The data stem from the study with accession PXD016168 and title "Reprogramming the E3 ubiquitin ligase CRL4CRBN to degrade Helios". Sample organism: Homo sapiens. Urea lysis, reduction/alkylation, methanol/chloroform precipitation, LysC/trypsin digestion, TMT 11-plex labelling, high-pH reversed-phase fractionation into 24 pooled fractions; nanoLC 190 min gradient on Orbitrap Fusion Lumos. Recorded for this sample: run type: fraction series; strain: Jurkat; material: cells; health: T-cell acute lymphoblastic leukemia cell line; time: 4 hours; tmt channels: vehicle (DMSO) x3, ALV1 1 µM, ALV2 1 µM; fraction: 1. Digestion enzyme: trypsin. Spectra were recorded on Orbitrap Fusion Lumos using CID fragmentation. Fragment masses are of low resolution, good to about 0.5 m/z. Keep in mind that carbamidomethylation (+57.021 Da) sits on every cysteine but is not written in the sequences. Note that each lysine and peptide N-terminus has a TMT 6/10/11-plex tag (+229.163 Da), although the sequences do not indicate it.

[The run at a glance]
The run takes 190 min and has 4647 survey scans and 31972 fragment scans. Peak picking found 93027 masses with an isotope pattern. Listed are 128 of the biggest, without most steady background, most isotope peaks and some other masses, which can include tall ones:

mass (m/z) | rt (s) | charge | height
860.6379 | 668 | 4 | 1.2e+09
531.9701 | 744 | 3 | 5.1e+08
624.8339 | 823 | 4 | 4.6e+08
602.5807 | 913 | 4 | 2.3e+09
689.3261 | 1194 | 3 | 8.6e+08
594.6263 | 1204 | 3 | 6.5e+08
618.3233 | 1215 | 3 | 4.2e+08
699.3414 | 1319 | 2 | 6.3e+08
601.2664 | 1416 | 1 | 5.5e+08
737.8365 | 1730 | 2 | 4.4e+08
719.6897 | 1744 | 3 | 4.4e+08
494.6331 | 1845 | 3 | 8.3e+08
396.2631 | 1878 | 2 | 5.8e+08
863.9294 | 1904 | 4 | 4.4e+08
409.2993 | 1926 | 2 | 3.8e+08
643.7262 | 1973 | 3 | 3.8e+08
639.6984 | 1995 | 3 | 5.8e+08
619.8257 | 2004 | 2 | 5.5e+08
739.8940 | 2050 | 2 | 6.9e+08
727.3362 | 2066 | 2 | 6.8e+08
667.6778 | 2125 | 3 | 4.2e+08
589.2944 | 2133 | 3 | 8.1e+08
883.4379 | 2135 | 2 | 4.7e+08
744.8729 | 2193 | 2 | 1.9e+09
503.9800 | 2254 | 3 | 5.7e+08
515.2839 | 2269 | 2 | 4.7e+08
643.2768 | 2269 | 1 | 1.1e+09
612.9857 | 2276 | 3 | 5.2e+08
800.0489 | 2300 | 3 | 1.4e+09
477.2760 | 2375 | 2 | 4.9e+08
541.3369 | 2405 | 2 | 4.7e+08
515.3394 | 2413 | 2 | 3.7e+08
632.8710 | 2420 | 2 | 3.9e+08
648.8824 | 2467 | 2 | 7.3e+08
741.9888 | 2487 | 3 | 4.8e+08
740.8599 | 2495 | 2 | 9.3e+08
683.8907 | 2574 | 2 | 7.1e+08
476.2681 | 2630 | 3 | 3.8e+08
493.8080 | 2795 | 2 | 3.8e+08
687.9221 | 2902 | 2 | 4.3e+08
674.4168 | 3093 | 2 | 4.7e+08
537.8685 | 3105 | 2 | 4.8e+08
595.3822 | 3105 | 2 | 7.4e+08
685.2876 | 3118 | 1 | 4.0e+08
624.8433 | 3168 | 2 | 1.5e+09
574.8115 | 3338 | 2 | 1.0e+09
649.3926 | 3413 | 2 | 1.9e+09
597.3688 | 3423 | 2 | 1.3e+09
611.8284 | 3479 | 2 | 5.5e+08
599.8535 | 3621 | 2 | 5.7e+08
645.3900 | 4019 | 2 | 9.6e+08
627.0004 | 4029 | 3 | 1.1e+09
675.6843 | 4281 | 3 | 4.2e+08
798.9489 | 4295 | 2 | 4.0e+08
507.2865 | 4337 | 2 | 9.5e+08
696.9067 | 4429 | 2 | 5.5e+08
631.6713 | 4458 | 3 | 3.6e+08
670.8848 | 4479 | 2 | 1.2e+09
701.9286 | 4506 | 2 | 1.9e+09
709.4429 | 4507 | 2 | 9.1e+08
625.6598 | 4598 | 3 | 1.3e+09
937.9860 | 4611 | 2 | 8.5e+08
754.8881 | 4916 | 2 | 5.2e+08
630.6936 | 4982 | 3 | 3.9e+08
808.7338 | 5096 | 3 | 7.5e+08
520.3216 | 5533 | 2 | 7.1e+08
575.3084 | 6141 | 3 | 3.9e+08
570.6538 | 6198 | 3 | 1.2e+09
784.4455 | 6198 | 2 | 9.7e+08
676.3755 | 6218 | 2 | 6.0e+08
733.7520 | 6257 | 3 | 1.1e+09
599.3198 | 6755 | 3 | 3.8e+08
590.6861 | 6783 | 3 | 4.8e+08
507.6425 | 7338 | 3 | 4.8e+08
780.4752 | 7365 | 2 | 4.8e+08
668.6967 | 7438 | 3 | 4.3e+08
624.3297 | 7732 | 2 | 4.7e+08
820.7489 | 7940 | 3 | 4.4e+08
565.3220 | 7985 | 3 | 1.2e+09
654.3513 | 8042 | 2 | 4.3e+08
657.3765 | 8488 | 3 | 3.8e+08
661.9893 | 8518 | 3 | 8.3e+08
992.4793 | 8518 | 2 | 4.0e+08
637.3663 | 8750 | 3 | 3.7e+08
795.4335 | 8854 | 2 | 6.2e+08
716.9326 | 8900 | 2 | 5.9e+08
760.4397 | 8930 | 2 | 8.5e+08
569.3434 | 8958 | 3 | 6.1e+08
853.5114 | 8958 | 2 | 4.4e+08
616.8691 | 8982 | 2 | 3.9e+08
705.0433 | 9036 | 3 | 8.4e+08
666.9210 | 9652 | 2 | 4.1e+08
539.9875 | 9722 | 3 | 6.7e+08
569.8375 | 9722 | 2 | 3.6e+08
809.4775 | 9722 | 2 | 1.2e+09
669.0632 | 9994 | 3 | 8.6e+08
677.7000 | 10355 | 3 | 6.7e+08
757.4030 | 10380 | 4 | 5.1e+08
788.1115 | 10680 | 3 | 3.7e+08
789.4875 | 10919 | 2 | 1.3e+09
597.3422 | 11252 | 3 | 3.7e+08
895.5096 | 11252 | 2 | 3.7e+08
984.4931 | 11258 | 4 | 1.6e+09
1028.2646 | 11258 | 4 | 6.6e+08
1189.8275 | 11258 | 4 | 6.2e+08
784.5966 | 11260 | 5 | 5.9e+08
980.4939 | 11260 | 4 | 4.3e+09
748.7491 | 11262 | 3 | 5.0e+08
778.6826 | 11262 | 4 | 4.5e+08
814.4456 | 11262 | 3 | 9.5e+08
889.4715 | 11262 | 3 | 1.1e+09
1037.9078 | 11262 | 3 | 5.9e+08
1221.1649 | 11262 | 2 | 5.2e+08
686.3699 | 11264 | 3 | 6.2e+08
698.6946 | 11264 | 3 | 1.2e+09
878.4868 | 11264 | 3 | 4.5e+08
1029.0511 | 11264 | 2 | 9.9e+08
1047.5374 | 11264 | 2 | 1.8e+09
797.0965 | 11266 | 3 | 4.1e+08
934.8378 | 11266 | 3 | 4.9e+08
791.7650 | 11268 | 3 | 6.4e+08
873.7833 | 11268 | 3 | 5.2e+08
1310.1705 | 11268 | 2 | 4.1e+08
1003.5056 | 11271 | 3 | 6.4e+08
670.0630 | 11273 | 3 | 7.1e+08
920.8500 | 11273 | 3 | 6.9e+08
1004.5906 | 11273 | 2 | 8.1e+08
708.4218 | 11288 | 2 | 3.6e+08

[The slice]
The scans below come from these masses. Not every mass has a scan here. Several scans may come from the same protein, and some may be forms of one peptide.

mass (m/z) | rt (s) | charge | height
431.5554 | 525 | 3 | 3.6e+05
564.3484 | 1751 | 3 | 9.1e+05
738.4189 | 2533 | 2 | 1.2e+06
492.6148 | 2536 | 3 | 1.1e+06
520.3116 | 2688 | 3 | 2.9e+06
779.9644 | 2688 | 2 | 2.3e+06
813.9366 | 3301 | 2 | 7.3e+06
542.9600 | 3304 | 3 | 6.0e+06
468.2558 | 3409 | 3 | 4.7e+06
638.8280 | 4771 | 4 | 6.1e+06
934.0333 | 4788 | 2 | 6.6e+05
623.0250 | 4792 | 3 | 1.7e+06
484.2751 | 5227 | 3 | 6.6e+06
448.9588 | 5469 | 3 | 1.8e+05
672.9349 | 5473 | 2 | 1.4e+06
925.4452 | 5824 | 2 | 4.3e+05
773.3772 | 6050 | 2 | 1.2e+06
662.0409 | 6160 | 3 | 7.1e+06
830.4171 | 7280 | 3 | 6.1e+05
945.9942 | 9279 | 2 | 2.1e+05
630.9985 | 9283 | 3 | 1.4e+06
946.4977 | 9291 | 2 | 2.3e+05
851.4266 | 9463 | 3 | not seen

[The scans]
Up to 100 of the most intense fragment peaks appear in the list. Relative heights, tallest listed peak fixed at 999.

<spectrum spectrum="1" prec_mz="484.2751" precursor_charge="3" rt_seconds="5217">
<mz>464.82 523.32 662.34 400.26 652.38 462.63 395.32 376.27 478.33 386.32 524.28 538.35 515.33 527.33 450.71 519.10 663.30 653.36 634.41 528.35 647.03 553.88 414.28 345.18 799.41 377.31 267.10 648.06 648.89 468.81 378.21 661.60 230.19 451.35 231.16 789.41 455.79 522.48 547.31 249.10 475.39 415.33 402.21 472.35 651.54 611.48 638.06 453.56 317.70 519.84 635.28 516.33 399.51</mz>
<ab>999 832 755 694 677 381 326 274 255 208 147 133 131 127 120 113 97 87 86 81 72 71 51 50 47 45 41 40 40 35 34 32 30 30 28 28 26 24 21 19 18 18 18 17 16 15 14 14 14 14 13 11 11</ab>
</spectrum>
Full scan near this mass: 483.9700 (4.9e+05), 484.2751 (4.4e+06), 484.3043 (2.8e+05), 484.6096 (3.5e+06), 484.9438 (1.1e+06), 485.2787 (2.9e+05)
Proposed peptide: DGLFHEFK, probability 99%
Source protein: Msx2-interacting protein (SPEN, Q96T58) (or a close relative)
Ion assignments: b1 = 345.18, y1 = 376.27, y1 isotope = 377.31, y4-H2O++ = 386.32, y4++ = 395.32, b5++ = 400.26, b6-H2O++ = 455.79, b6++ = 464.82, y5++ = 468.81, p-H2O+++ = 478.33, b3 = 515.33, b3 isotope = 516.33, y2 = 523.32, y2 isotope = 524.28, b7++ = 538.35, y7++ = 553.88, y3-H2O = 634.41, y3-H2O isotope = 635.28, y3 = 652.38, y3 isotope = 653.36, b4 = 662.34, b4 isotope = 663.30, y4 = 789.41, b5 = 799.41

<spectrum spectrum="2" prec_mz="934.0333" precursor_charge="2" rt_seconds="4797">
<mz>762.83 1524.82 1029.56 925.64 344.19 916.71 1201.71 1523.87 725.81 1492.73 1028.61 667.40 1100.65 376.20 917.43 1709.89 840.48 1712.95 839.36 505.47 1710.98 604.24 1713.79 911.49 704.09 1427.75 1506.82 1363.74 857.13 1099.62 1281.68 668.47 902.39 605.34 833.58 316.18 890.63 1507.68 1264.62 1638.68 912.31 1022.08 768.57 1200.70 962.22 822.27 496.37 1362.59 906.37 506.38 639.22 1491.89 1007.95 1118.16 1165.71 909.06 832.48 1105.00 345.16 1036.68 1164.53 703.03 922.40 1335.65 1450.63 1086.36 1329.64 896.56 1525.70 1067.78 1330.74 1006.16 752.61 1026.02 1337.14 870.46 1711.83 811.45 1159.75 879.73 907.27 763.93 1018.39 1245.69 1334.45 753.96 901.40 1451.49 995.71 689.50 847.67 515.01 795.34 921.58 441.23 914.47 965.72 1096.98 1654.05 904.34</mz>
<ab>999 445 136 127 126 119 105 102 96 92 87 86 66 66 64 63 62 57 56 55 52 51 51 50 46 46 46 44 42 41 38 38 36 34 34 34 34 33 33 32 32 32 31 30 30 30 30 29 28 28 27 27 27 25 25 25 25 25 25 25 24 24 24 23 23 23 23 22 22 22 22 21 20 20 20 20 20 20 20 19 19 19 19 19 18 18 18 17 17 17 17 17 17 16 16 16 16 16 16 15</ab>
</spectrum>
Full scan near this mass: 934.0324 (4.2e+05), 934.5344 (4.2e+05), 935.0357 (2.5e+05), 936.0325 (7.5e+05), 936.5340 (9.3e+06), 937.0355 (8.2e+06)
Proposed peptide: NPPETAPVEVVEK, probability 99%
Source protein: Msx2-interacting protein (SPEN, Q96T58)
Ion assignments: a1 = 316.18, b1 = 344.19, y1 = 376.20, y2 = 505.47, y3 = 604.24, a4 = 639.22, b4 = 667.40, b4 isotope = 668.47, y12++ = 762.83, b5 = 768.57, b6-NH3 = 822.27, y5 = 832.48, b6 = 839.36, y7 = 1028.61, y8 = 1099.62, b9 = 1164.53, y9 = 1200.70, y10 = 1329.64, y10 isotope = 1330.74, b11 = 1362.59, b12 = 1491.89, y12-NH3 = 1506.82, y12-NH3 isotope = 1507.68, y12 = 1523.87

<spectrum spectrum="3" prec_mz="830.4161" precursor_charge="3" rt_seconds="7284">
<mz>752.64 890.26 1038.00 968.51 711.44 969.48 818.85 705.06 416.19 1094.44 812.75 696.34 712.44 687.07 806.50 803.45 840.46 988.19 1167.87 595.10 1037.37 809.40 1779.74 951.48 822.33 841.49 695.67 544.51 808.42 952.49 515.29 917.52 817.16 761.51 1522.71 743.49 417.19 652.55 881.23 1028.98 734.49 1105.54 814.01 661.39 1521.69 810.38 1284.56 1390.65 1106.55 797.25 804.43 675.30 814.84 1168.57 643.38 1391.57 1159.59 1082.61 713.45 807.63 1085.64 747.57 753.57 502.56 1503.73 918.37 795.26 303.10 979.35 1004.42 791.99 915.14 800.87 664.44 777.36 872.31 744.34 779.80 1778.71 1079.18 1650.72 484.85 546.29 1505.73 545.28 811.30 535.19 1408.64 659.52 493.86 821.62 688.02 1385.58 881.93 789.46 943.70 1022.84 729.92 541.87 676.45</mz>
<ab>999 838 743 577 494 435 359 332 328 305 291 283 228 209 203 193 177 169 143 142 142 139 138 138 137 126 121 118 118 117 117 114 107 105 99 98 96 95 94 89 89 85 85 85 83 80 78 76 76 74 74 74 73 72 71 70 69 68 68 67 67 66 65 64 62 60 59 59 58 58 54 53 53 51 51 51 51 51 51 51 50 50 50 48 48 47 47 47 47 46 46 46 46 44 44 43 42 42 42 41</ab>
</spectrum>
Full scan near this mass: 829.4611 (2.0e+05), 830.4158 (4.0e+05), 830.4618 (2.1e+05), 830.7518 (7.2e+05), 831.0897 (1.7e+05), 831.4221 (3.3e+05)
Proposed peptide: QTSEGANSTTDSIQEPVVLFH, probability 99%
Source protein: Msx2-interacting protein (SPEN, Q96T58)
Ion assignments: y2 = 303.10, y3 = 416.19, y3 isotope = 417.19, y8++ = 484.85, y4 = 515.29, b3 = 546.29, b11-H2O++ = 652.55, b11++ = 661.39, b4 = 675.30, b4 isotope = 676.45, b12++ = 705.06, y6 = 711.44, y6 isotope = 712.44, y13-H2O++ = 734.49, y13++ = 743.49, b13-H2O++ = 752.64, b13++ = 761.51, b6 = 803.45, b6 isotope = 804.43, y7 = 840.46, b15++ = 890.26, b7 = 917.52, b7 isotope = 918.37, y8-NH3 = 951.48, y8 = 968.51, y8 isotope = 969.48, b17++ = 988.19, b8 = 1004.42, b18-H2O++ or b18-NH3++ = 1028.98, b18++ = 1038.00, b19++ = 1094.44, b9 = 1105.54, b9 isotope = 1106.55, b20++ = 1167.87, y10 = 1168.57, b12-H2O = 1390.65, b12 = 1408.64, b13-H2O = 1503.73, b13 = 1521.69, b15 = 1778.71

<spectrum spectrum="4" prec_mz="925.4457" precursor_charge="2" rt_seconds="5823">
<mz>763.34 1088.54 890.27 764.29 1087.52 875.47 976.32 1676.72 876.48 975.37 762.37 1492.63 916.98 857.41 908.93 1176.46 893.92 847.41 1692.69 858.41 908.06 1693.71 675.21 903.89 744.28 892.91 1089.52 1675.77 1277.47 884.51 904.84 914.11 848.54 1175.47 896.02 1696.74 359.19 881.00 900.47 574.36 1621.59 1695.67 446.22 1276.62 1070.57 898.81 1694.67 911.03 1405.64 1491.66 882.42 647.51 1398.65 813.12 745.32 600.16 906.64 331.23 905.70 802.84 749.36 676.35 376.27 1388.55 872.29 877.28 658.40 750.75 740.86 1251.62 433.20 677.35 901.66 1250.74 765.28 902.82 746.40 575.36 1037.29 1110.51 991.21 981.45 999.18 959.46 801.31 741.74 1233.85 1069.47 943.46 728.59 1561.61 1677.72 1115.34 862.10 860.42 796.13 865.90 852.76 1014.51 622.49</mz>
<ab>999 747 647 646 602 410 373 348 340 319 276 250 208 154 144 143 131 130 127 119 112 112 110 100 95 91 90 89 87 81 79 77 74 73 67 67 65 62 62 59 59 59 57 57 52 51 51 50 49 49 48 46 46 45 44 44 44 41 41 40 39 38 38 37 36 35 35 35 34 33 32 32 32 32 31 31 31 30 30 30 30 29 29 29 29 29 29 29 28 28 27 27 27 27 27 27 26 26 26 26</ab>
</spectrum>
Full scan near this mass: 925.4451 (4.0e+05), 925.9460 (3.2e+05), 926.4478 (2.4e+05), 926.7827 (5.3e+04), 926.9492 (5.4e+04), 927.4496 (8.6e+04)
Proposed peptide: ESQTSIPDYFYDR, probability 99%
Source protein: Tudor domain-containing protein 3 (TDRD3, Q9H7E2)
Ion assignments: a1 = 331.23, b1 = 359.19, b2 = 446.22, b3 = 574.36, b3 isotope = 575.36, y4 = 600.16, b4-NH3 = 658.40, b4 = 675.21, b4 isotope = 676.35, b5-H2O = 744.28, b5 = 762.37, y5 = 763.34, a6 = 847.41, b6-H2O = 857.41, y6-H2O = 860.42, b6 = 875.47, y7 = 975.37, b8-H2O = 1069.47, b8 = 1087.52, y8 = 1088.54, y8 isotope = 1089.52, y9 = 1175.47, b9 = 1250.74, y10 = 1276.62, y12 = 1491.66, b12 = 1675.77

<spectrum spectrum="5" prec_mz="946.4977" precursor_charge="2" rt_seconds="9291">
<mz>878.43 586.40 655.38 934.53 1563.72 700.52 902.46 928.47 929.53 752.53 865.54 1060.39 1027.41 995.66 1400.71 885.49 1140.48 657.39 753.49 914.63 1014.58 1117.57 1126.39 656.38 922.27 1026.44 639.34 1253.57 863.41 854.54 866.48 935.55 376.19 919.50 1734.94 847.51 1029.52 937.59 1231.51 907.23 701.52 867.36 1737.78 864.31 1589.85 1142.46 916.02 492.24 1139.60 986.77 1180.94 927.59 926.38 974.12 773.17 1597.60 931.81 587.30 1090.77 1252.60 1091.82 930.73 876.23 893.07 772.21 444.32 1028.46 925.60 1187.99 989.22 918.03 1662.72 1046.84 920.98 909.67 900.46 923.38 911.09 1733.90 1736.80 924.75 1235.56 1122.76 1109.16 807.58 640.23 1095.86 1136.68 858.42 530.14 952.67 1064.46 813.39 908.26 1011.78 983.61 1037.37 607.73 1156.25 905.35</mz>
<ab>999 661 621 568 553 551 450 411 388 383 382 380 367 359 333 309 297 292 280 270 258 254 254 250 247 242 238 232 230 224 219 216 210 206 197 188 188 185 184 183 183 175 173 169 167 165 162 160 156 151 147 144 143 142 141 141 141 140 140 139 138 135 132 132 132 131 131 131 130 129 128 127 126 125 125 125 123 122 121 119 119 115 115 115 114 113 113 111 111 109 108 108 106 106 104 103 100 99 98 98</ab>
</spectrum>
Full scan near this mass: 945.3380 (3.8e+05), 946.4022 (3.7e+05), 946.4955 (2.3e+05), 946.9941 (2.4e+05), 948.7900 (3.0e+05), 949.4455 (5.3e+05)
Proposed peptide: VYFLIYGGSTEEQR via the M+1 peak, probability 35%; alternatively VYFLIYGGSTEEQ(deam)R, probability 20%
Source protein: DNA repair endonuclease XPF (ERCC4, Q92889), if the peptide is right
Ion assignments for the first candidate: b2 = 492.24, b3 = 639.34, b3 isotope = 640.23, y12++ = 700.52, b4 = 752.53, b5-H2O = 847.51, y8 = 863.41, b5 = 865.54, b5 isotope = 866.48, y9 = 1026.44, y10 = 1139.60, b8 = 1142.46, y11-NH3 = 1235.56, y11 = 1252.60

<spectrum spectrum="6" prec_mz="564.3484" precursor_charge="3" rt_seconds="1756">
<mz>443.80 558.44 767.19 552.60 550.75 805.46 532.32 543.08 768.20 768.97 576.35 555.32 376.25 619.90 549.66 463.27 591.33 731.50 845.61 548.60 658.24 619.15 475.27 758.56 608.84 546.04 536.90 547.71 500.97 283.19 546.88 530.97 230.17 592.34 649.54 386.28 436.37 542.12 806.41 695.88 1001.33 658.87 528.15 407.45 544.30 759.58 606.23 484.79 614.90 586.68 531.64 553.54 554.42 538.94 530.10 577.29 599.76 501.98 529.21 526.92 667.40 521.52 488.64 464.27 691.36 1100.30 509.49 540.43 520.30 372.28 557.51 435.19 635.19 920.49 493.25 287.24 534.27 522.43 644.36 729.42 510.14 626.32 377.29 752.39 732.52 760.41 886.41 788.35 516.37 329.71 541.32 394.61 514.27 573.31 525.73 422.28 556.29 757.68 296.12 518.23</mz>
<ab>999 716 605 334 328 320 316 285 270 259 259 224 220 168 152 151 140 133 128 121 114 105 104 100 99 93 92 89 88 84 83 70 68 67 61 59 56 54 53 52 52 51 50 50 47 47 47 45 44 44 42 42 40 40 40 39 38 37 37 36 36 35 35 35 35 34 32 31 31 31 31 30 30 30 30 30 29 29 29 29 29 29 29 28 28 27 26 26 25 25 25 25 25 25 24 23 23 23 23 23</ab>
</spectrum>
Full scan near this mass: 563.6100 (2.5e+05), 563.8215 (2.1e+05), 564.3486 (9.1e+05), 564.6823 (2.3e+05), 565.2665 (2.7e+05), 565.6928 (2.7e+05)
Proposed peptide: AKLDNDTVK, probability 99%
Source protein: Msx2-interacting protein (SPEN, Q96T58)
Ion assignments: y1 = 376.25, y1 isotope = 377.29, b4++ = 443.80, y2 = 475.27, b5++ = 500.97, y3 = 576.35, y3 isotope = 577.29, b7++ = 608.84, b8++ or b2 = 658.24, y4 = 691.36, y8++ = 695.88, y5 = 805.46, y5 isotope = 806.41, y6 = 920.49

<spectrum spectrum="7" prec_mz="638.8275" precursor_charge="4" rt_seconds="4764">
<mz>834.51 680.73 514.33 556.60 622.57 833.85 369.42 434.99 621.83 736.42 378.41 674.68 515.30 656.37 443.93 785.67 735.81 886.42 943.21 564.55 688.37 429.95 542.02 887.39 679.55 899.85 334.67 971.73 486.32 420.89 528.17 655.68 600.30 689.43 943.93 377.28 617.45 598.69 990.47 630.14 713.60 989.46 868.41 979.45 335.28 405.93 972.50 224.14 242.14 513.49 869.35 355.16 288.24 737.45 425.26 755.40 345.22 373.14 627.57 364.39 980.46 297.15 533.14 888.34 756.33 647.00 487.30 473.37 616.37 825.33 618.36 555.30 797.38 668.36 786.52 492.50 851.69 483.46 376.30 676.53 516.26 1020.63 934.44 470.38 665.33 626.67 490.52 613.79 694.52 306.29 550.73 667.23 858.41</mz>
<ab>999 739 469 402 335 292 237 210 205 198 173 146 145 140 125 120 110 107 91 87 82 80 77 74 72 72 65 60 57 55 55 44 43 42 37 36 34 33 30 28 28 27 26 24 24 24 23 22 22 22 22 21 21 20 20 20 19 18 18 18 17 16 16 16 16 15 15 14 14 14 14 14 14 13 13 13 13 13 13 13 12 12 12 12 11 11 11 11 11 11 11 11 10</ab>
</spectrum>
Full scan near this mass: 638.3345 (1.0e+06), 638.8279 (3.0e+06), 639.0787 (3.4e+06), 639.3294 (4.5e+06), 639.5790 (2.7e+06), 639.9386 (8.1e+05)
Proposed peptide: FHPGSMPVIDDRPADAGSGAGLR, probability 99%
Source protein: Msx2-interacting protein (SPEN, Q96T58)
Ion assignments: y2 = 288.24, b4++ = 334.67, b1 = 377.28, b5++ = 378.41, b6++ = 443.93, b2 = 514.33, b2 isotope = 515.30, y17+++ = 556.60, y12++ = 564.55, y7 = 617.45, y7 isotope = 618.36, y13++ = 621.83, y14++ = 679.55, y21+++ = 680.73, y8 = 688.37, y8 isotope = 689.43, b11++ = 713.60, y15++ = 735.81, y16++ = 785.67, y17++ = 833.85, b6-H2O = 868.41, b6 = 886.42, b6 isotope = 887.39, y19++ = 943.21

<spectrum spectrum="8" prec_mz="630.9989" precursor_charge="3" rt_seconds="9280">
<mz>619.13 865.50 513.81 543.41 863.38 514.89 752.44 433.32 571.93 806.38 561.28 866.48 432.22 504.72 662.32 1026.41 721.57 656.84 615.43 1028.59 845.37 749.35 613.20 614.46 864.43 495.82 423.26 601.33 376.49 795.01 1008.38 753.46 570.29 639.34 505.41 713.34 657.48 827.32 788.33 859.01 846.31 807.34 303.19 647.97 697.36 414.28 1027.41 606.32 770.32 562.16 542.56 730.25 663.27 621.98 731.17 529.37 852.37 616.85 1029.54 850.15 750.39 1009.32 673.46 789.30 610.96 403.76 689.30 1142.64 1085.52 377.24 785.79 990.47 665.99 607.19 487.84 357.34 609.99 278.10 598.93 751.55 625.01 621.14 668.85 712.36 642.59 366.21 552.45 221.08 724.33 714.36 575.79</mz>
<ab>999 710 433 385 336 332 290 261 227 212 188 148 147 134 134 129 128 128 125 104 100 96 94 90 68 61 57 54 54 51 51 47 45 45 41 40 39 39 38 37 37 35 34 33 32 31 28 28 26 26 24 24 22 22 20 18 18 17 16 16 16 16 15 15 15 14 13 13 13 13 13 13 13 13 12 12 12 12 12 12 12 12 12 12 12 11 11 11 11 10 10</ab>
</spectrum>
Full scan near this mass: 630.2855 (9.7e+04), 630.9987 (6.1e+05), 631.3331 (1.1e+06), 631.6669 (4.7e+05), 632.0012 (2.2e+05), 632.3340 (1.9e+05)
Proposed peptide: VYFLIYGGSTEEQR, probability 99%
Source protein: DNA repair endonuclease XPF (ERCC4, Q92889)
Ion assignments: y2 = 303.19, y3-H2O = 414.28, y8-H2O++ = 423.26, y3 = 432.22, b5++ = 433.32, y9-H2O++ = 504.72, y9++ = 513.81, b7++ = 543.41, y4 = 561.28, y4 isotope = 562.16, y10++ = 570.29, b8++ = 571.93, b9-H2O++ = 606.32, b9++ = 615.43, b3 = 639.34, b10-H2O++ = 656.84, y5 = 662.32, y5 isotope = 663.27, b11-H2O++ = 721.57, y6 = 749.35, y6 isotope = 750.39, b4 = 752.44, b4 isotope = 753.46, y7-H2O = 788.33, y7-H2O isotope = 789.30, b12++ = 795.01, y7 = 806.38, y7 isotope = 807.34, y8-H2O = 845.37, b13++ = 859.01, y8 = 863.38, y8 isotope = 864.43, b5 = 865.50, b5 isotope = 866.48, y9 = 1026.41, y9 isotope = 1027.41, b6 = 1028.59, b6 isotope = 1029.54

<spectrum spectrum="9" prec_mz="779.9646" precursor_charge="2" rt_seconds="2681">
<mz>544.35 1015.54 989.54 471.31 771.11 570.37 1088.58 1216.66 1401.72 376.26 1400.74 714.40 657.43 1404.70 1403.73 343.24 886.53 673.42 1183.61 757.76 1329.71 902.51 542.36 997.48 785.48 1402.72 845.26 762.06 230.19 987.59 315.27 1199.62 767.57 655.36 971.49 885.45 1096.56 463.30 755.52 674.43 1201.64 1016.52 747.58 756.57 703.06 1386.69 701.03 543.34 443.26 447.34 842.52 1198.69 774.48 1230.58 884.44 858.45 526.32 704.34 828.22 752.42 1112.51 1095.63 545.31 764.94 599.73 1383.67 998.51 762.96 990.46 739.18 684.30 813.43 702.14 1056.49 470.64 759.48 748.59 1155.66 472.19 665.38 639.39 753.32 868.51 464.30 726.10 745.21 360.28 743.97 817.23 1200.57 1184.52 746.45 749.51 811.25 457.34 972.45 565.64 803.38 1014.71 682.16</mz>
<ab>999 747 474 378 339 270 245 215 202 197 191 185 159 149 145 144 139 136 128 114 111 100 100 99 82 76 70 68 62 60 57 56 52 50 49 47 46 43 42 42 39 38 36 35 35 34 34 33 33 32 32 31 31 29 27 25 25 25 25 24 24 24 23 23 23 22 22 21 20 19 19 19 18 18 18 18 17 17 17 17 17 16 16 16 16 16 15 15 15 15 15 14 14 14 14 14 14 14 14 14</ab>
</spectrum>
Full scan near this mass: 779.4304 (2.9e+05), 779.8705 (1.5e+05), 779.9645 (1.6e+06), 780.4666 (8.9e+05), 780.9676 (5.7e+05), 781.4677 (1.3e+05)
Proposed peptide: LQVSQTEPAK, probability 99%
Source protein: Msx2-interacting protein (SPEN, Q96T58)
Ion assignments: a1 = 315.27, b1 = 343.24, y1 = 376.26, y2 = 447.34, b2 = 471.31, b2 isotope = 472.19, y3-H2O = 526.32, a3 = 542.36, y3 = 544.35, y3 isotope = 545.31, b3 = 570.37, y4-H2O = 655.36, b4 = 657.43, y4 = 673.42, y4 isotope = 674.43, b5-H2O = 767.57, p-H2O++ = 771.11, y5 = 774.48, b5 = 785.48, y6-H2O = 884.44, y6-NH3 = 885.45, b6 = 886.53, y6 = 902.51, y7-H2O = 971.49, a7 = 987.59, y7 = 989.54, y7 isotope = 990.46, b7-H2O = 997.48, b7 = 1015.54, b7 isotope = 1016.52, y8 = 1088.58, b8-NH3 = 1095.63, b8 = 1112.51, b9 = 1183.61, b9 isotope = 1184.52, y9-H2O = 1198.69, y9-NH3 = 1199.62, y9-NH3 isotope = 1200.57, y9 = 1216.66

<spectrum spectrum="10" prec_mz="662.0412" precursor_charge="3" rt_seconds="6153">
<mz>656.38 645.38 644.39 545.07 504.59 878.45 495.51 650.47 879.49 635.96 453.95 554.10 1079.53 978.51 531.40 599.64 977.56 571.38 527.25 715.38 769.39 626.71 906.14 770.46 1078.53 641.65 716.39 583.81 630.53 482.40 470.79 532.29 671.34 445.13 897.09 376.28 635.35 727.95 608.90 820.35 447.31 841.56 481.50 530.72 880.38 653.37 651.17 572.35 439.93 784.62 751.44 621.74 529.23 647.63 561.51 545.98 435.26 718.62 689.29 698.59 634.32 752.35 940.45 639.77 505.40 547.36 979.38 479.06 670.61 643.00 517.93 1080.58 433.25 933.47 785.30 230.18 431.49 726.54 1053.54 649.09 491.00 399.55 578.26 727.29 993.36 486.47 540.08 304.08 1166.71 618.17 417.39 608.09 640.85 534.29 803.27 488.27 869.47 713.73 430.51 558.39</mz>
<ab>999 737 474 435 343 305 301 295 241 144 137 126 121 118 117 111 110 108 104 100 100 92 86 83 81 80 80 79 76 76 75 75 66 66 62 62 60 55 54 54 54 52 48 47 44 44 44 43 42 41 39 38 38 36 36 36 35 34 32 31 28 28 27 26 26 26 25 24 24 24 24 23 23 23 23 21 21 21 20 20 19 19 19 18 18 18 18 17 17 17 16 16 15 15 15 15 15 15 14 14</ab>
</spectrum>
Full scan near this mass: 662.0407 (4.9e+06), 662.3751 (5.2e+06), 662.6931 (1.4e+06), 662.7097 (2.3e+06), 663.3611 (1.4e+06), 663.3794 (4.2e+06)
Proposed peptide: EVIPTHTVYALNIER, probability 99%
Source protein: Transcriptional adapter 1 (TADA1, Q96BN2)
Ion assignments: b6++ = 453.95, b7-H2O++ = 495.51, b7++ = 504.59, y4 or y9-NH3++ = 531.40, b8-H2O++ = 545.07, b8++ = 554.10, b3 = 571.38, b3 isotope = 572.35, b9++ = 635.35, y5 = 644.39, b4-H2O or y11-NH3++ = 650.47, p-H2O+++ = 656.38, y6 = 715.38, b5-H2O = 751.44, b5 = 769.39, y7 = 878.45, y8 = 977.56, y9 = 1078.53

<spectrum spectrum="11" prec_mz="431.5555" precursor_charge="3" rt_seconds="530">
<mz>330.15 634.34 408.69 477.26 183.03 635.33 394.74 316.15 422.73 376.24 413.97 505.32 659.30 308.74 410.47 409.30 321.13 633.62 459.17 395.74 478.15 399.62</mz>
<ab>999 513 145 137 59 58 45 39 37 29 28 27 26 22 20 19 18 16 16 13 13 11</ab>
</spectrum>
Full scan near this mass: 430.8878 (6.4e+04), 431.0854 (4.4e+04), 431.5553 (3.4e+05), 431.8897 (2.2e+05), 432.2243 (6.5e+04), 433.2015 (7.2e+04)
Proposed peptide: no reliable match

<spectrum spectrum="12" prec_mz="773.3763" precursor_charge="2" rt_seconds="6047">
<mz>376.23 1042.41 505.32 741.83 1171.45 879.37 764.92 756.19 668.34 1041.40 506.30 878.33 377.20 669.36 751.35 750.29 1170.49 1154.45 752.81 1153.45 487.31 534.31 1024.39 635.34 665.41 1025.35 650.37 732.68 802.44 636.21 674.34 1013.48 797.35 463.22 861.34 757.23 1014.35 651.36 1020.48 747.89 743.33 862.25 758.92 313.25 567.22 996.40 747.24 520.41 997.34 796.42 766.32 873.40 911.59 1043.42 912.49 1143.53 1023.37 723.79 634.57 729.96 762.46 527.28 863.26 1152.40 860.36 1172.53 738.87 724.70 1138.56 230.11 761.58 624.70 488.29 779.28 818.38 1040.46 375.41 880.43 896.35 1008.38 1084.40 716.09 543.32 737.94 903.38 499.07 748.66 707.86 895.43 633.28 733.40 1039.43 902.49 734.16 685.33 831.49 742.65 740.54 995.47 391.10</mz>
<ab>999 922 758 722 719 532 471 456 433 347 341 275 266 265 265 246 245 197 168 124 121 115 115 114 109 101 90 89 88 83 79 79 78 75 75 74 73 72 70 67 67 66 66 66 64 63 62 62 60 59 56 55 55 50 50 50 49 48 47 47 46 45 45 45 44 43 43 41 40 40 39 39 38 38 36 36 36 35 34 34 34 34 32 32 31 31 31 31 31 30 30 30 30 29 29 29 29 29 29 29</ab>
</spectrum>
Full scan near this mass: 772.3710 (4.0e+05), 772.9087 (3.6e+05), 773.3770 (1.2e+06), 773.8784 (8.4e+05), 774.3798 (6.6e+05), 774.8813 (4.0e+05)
Proposed peptide: FQCSECEK, probability 75%; alternatively FQCSCEEK, probability 20%
Source protein: Zinc finger protein 425 (ZNF425, Q6IV72), if the peptide is right
Ion assignments for the first candidate: y1 = 376.23, b1 = 377.20, b2-H2O or y2-H2O = 487.31, y2 or b2 = 505.32, y3 or b3 = 665.41, a6 = 1013.48, b6-NH3 or y6-NH3 = 1024.39, y6 or b6 = 1041.40, b7-NH3 = 1153.45, b7 = 1170.49

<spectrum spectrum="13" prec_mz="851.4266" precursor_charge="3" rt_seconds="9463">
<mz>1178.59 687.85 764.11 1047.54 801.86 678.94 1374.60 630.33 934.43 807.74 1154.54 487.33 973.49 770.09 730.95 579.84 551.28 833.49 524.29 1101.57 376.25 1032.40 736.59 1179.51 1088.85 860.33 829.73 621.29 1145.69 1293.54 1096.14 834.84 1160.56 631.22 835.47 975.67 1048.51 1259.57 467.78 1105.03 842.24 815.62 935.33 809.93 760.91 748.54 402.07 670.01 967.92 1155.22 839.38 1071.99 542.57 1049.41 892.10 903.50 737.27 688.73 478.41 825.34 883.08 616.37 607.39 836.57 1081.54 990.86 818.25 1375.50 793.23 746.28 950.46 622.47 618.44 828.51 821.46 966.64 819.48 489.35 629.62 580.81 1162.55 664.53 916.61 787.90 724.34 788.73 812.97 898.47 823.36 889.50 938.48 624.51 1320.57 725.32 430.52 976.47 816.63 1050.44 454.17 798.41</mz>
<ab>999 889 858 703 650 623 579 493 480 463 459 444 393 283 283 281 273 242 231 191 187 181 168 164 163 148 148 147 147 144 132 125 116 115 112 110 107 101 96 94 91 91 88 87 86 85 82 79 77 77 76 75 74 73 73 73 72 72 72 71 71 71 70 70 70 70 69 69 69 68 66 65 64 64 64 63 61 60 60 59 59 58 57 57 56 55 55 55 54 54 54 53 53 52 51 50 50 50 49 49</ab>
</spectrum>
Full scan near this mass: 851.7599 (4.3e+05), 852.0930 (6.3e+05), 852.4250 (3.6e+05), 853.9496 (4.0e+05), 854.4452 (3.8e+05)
Proposed peptide: QGSEDNLQGTDPPPVGEEEVLL, probability 90%
Source protein: Isoform 3 of Calcium/calmodulin-dependent protein kinase kinase 2 (CAMKK2, Q96RR4-3)
Ion assignments: b7++ = 487.33, b8++ = 551.28, b9++ = 579.84, b10++ = 630.33, b11-H2O++ = 678.94, b11++ = 687.85, b12++ = 736.59, b5 = 746.28, b14++ = 833.49, b6 = 860.33, b7 = 973.49, y10 = 1081.54, b19-H2O++ = 1096.14, b8 = 1101.57, b19++ = 1105.03, b20-H2O++ = 1145.69, b20++ = 1154.54, y11-H2O = 1160.56, y11 = 1178.59, y11 isotope = 1179.51, b10 = 1259.57, y12 = 1293.54, b11 = 1374.60, b11 isotope = 1375.50

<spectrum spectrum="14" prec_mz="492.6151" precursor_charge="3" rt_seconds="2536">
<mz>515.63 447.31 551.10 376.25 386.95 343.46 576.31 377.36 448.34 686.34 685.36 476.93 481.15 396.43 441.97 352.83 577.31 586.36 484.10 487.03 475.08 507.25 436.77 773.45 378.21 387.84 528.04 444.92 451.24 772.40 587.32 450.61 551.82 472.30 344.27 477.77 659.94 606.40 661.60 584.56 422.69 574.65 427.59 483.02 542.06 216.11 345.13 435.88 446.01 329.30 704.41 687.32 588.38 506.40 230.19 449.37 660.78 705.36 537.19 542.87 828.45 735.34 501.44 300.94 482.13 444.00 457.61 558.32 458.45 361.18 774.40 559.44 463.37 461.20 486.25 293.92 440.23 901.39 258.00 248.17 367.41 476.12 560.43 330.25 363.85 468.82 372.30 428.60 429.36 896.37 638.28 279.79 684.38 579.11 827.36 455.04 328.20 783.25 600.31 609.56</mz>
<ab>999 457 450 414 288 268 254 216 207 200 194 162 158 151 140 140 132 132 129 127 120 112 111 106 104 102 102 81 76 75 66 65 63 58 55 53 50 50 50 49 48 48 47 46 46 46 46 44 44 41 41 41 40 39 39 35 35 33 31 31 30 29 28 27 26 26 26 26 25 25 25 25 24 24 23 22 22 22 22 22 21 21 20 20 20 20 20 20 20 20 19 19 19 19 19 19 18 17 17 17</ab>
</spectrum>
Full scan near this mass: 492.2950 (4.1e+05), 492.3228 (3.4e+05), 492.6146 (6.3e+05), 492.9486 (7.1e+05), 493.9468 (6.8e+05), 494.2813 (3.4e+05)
Proposed peptide: MPQVSQEAK, probability 99%
Source protein: Msx2-interacting protein (SPEN, Q96T58)
Ion assignments: b4++ = 343.46, y4++ = 352.83, b1 = 361.18, y1 = 376.25, b5++ = 386.95, y5++ = 396.43, y6-H2O++ = 436.77, b2-H2O = 440.23, b6-H2O++ = 441.97, y2 = 447.31, b7++ = 515.63, b8++ = 551.10, y3 = 576.31, b3 = 586.36, b3 isotope = 587.32, b4 = 685.36, y4-H2O = 686.34, y4 = 704.41, b5 = 772.40, y5-H2O = 773.45

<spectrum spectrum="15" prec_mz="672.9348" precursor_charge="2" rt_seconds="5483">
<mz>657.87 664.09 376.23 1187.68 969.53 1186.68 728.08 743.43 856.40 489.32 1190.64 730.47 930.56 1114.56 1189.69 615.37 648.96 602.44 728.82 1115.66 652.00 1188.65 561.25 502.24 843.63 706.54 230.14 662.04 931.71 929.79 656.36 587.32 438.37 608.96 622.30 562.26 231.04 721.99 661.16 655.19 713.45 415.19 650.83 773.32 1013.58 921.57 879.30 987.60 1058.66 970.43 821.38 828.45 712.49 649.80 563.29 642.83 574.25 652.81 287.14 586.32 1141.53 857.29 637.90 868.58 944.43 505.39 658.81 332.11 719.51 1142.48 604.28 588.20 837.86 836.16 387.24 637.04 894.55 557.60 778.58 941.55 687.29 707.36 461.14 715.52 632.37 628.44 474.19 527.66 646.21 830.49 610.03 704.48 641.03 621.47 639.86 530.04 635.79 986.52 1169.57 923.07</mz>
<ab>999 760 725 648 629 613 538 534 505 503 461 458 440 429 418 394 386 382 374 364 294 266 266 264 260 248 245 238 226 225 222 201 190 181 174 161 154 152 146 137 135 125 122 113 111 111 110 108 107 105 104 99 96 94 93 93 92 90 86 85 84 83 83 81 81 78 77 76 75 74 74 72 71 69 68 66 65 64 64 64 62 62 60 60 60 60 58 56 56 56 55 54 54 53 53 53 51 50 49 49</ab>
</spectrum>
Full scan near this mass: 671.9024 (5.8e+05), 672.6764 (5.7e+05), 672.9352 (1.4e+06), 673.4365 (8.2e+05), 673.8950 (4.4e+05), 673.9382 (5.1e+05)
Proposed peptide: GQSLQLLK, probability 99%
Source protein: Histone-lysine N-methyltransferase, H3 lysine-79 specific (DOT1L, Q8TEK3)
Ion assignments: b1 = 287.14, y1 = 376.23, a2 = 387.24, b2 = 415.19, a3 = 474.19, y2 = 489.32, b3 = 502.24, a4 = 587.32, y3 = 602.44, b4 = 615.37, p-H2O++ = 664.09, y4-NH3 = 713.45, y4 = 730.47, b5 = 743.43, a6 = 828.45, y5 = 843.63, b6 = 856.40, b6 isotope = 857.29, y6 = 930.56, y6 isotope = 931.71, a7 = 941.55, b7 = 969.53, b7 isotope = 970.43, y7 = 1058.66

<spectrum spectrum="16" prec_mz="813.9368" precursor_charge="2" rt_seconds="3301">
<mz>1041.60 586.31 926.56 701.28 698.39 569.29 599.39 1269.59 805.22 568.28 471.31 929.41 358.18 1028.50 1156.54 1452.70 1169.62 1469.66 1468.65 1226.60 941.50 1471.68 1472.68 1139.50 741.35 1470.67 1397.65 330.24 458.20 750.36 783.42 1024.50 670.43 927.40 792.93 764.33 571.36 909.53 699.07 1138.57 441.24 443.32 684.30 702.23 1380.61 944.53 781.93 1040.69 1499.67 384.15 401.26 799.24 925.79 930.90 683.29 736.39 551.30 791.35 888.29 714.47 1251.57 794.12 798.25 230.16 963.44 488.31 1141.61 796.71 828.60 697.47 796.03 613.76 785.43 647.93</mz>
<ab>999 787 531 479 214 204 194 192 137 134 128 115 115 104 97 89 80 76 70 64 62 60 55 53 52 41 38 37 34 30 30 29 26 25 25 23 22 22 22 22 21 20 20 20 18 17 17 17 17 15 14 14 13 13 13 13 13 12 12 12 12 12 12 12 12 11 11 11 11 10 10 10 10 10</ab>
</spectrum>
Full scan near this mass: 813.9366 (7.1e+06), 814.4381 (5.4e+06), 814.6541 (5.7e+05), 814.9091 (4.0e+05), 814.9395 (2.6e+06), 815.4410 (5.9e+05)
Proposed peptide: QLQVLDDQGPER, probability 99%
Source protein: Msx2-interacting protein (SPEN, Q96T58)
Ion assignments: a1 = 330.24, b1 = 358.18, y4-NH3 = 441.24, a2 = 443.32, y4 = 458.20, b2 = 471.31, y5-H2O = 568.28, y5-NH3 = 569.29, a3 = 571.36, y5 = 586.31, b3 = 599.39, a4 = 670.43, y6-NH3 = 684.30, b4 = 698.39, y6 = 701.28, y6 isotope = 702.23, a5 = 783.42, p-H2O++ = 805.22, b6-NH3 = 909.53, b6 = 926.56, b6 isotope = 927.40, y8 = 929.41, b7-NH3 = 1024.50, y9 = 1028.50, b7 = 1041.60, y10-H2O = 1138.57, y10-NH3 = 1139.50, y10 = 1156.54, b8 = 1169.62, b9 = 1226.60, y11 = 1269.59, b11 = 1452.70

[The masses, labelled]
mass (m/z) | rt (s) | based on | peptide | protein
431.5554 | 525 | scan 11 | unassigned | -
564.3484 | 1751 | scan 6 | AKLDNDTVK | SPEN
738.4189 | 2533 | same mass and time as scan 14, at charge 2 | MPQVSQEAK | SPEN
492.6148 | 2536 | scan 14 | MPQVSQEAK | SPEN
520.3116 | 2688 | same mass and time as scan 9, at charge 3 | LQVSQTEPAK | SPEN
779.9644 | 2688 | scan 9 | LQVSQTEPAK | SPEN
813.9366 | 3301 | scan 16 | QLQVLDDQGPER | SPEN
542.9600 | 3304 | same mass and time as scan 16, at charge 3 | QLQVLDDQGPER | SPEN
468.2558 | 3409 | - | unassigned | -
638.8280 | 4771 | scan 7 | FHPGSMPVIDDRPADAGSGAGLR | SPEN
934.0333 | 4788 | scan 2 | NPPETAPVEVVEK | SPEN
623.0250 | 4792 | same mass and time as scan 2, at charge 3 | NPPETAPVEVVEK | SPEN
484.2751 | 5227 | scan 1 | DGLFHEFK | SPEN (or a close relative)
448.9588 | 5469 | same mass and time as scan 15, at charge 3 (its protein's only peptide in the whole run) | GQSLQLLK | DOT1L (rests on one peptide)
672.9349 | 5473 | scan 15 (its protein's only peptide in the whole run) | GQSLQLLK | DOT1L (rests on one peptide)
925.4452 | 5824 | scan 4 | ESQTSIPDYFYDR | TDRD3
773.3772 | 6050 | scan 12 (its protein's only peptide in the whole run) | FQCSECEK (uncertain) | ZNF425, if the peptide is right (rests on one peptide)
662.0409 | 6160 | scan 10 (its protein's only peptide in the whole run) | EVIPTHTVYALNIER | TADA1 (rests on one peptide)
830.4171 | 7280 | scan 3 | QTSEGANSTTDSIQEPVVLFH | SPEN
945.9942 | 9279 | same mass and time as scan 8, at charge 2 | VYFLIYGGSTEEQR | ERCC4
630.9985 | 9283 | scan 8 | VYFLIYGGSTEEQR | ERCC4
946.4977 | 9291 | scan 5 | VYFLIYGGSTEEQR via the M+1 peak (only a guess) | ERCC4, if the peptide is right
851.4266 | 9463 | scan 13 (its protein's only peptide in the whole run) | QGSEDNLQGTDPPPVGEEEVLL | CAMKK2 (rests on one peptide)

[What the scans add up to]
- Scans 1, 2, 3, 6, 7, 9, 14 and 16: 8 peptides of Msx2-interacting protein (SPEN, Q96T58). These scans cover residues 353-360, 901-909, 917-926, 1115-1126, 1564-1584, 2053-2065, 2785-2807 and 3385-3393 of its 3664 residues. 1 of the peptides could also come from a close relative.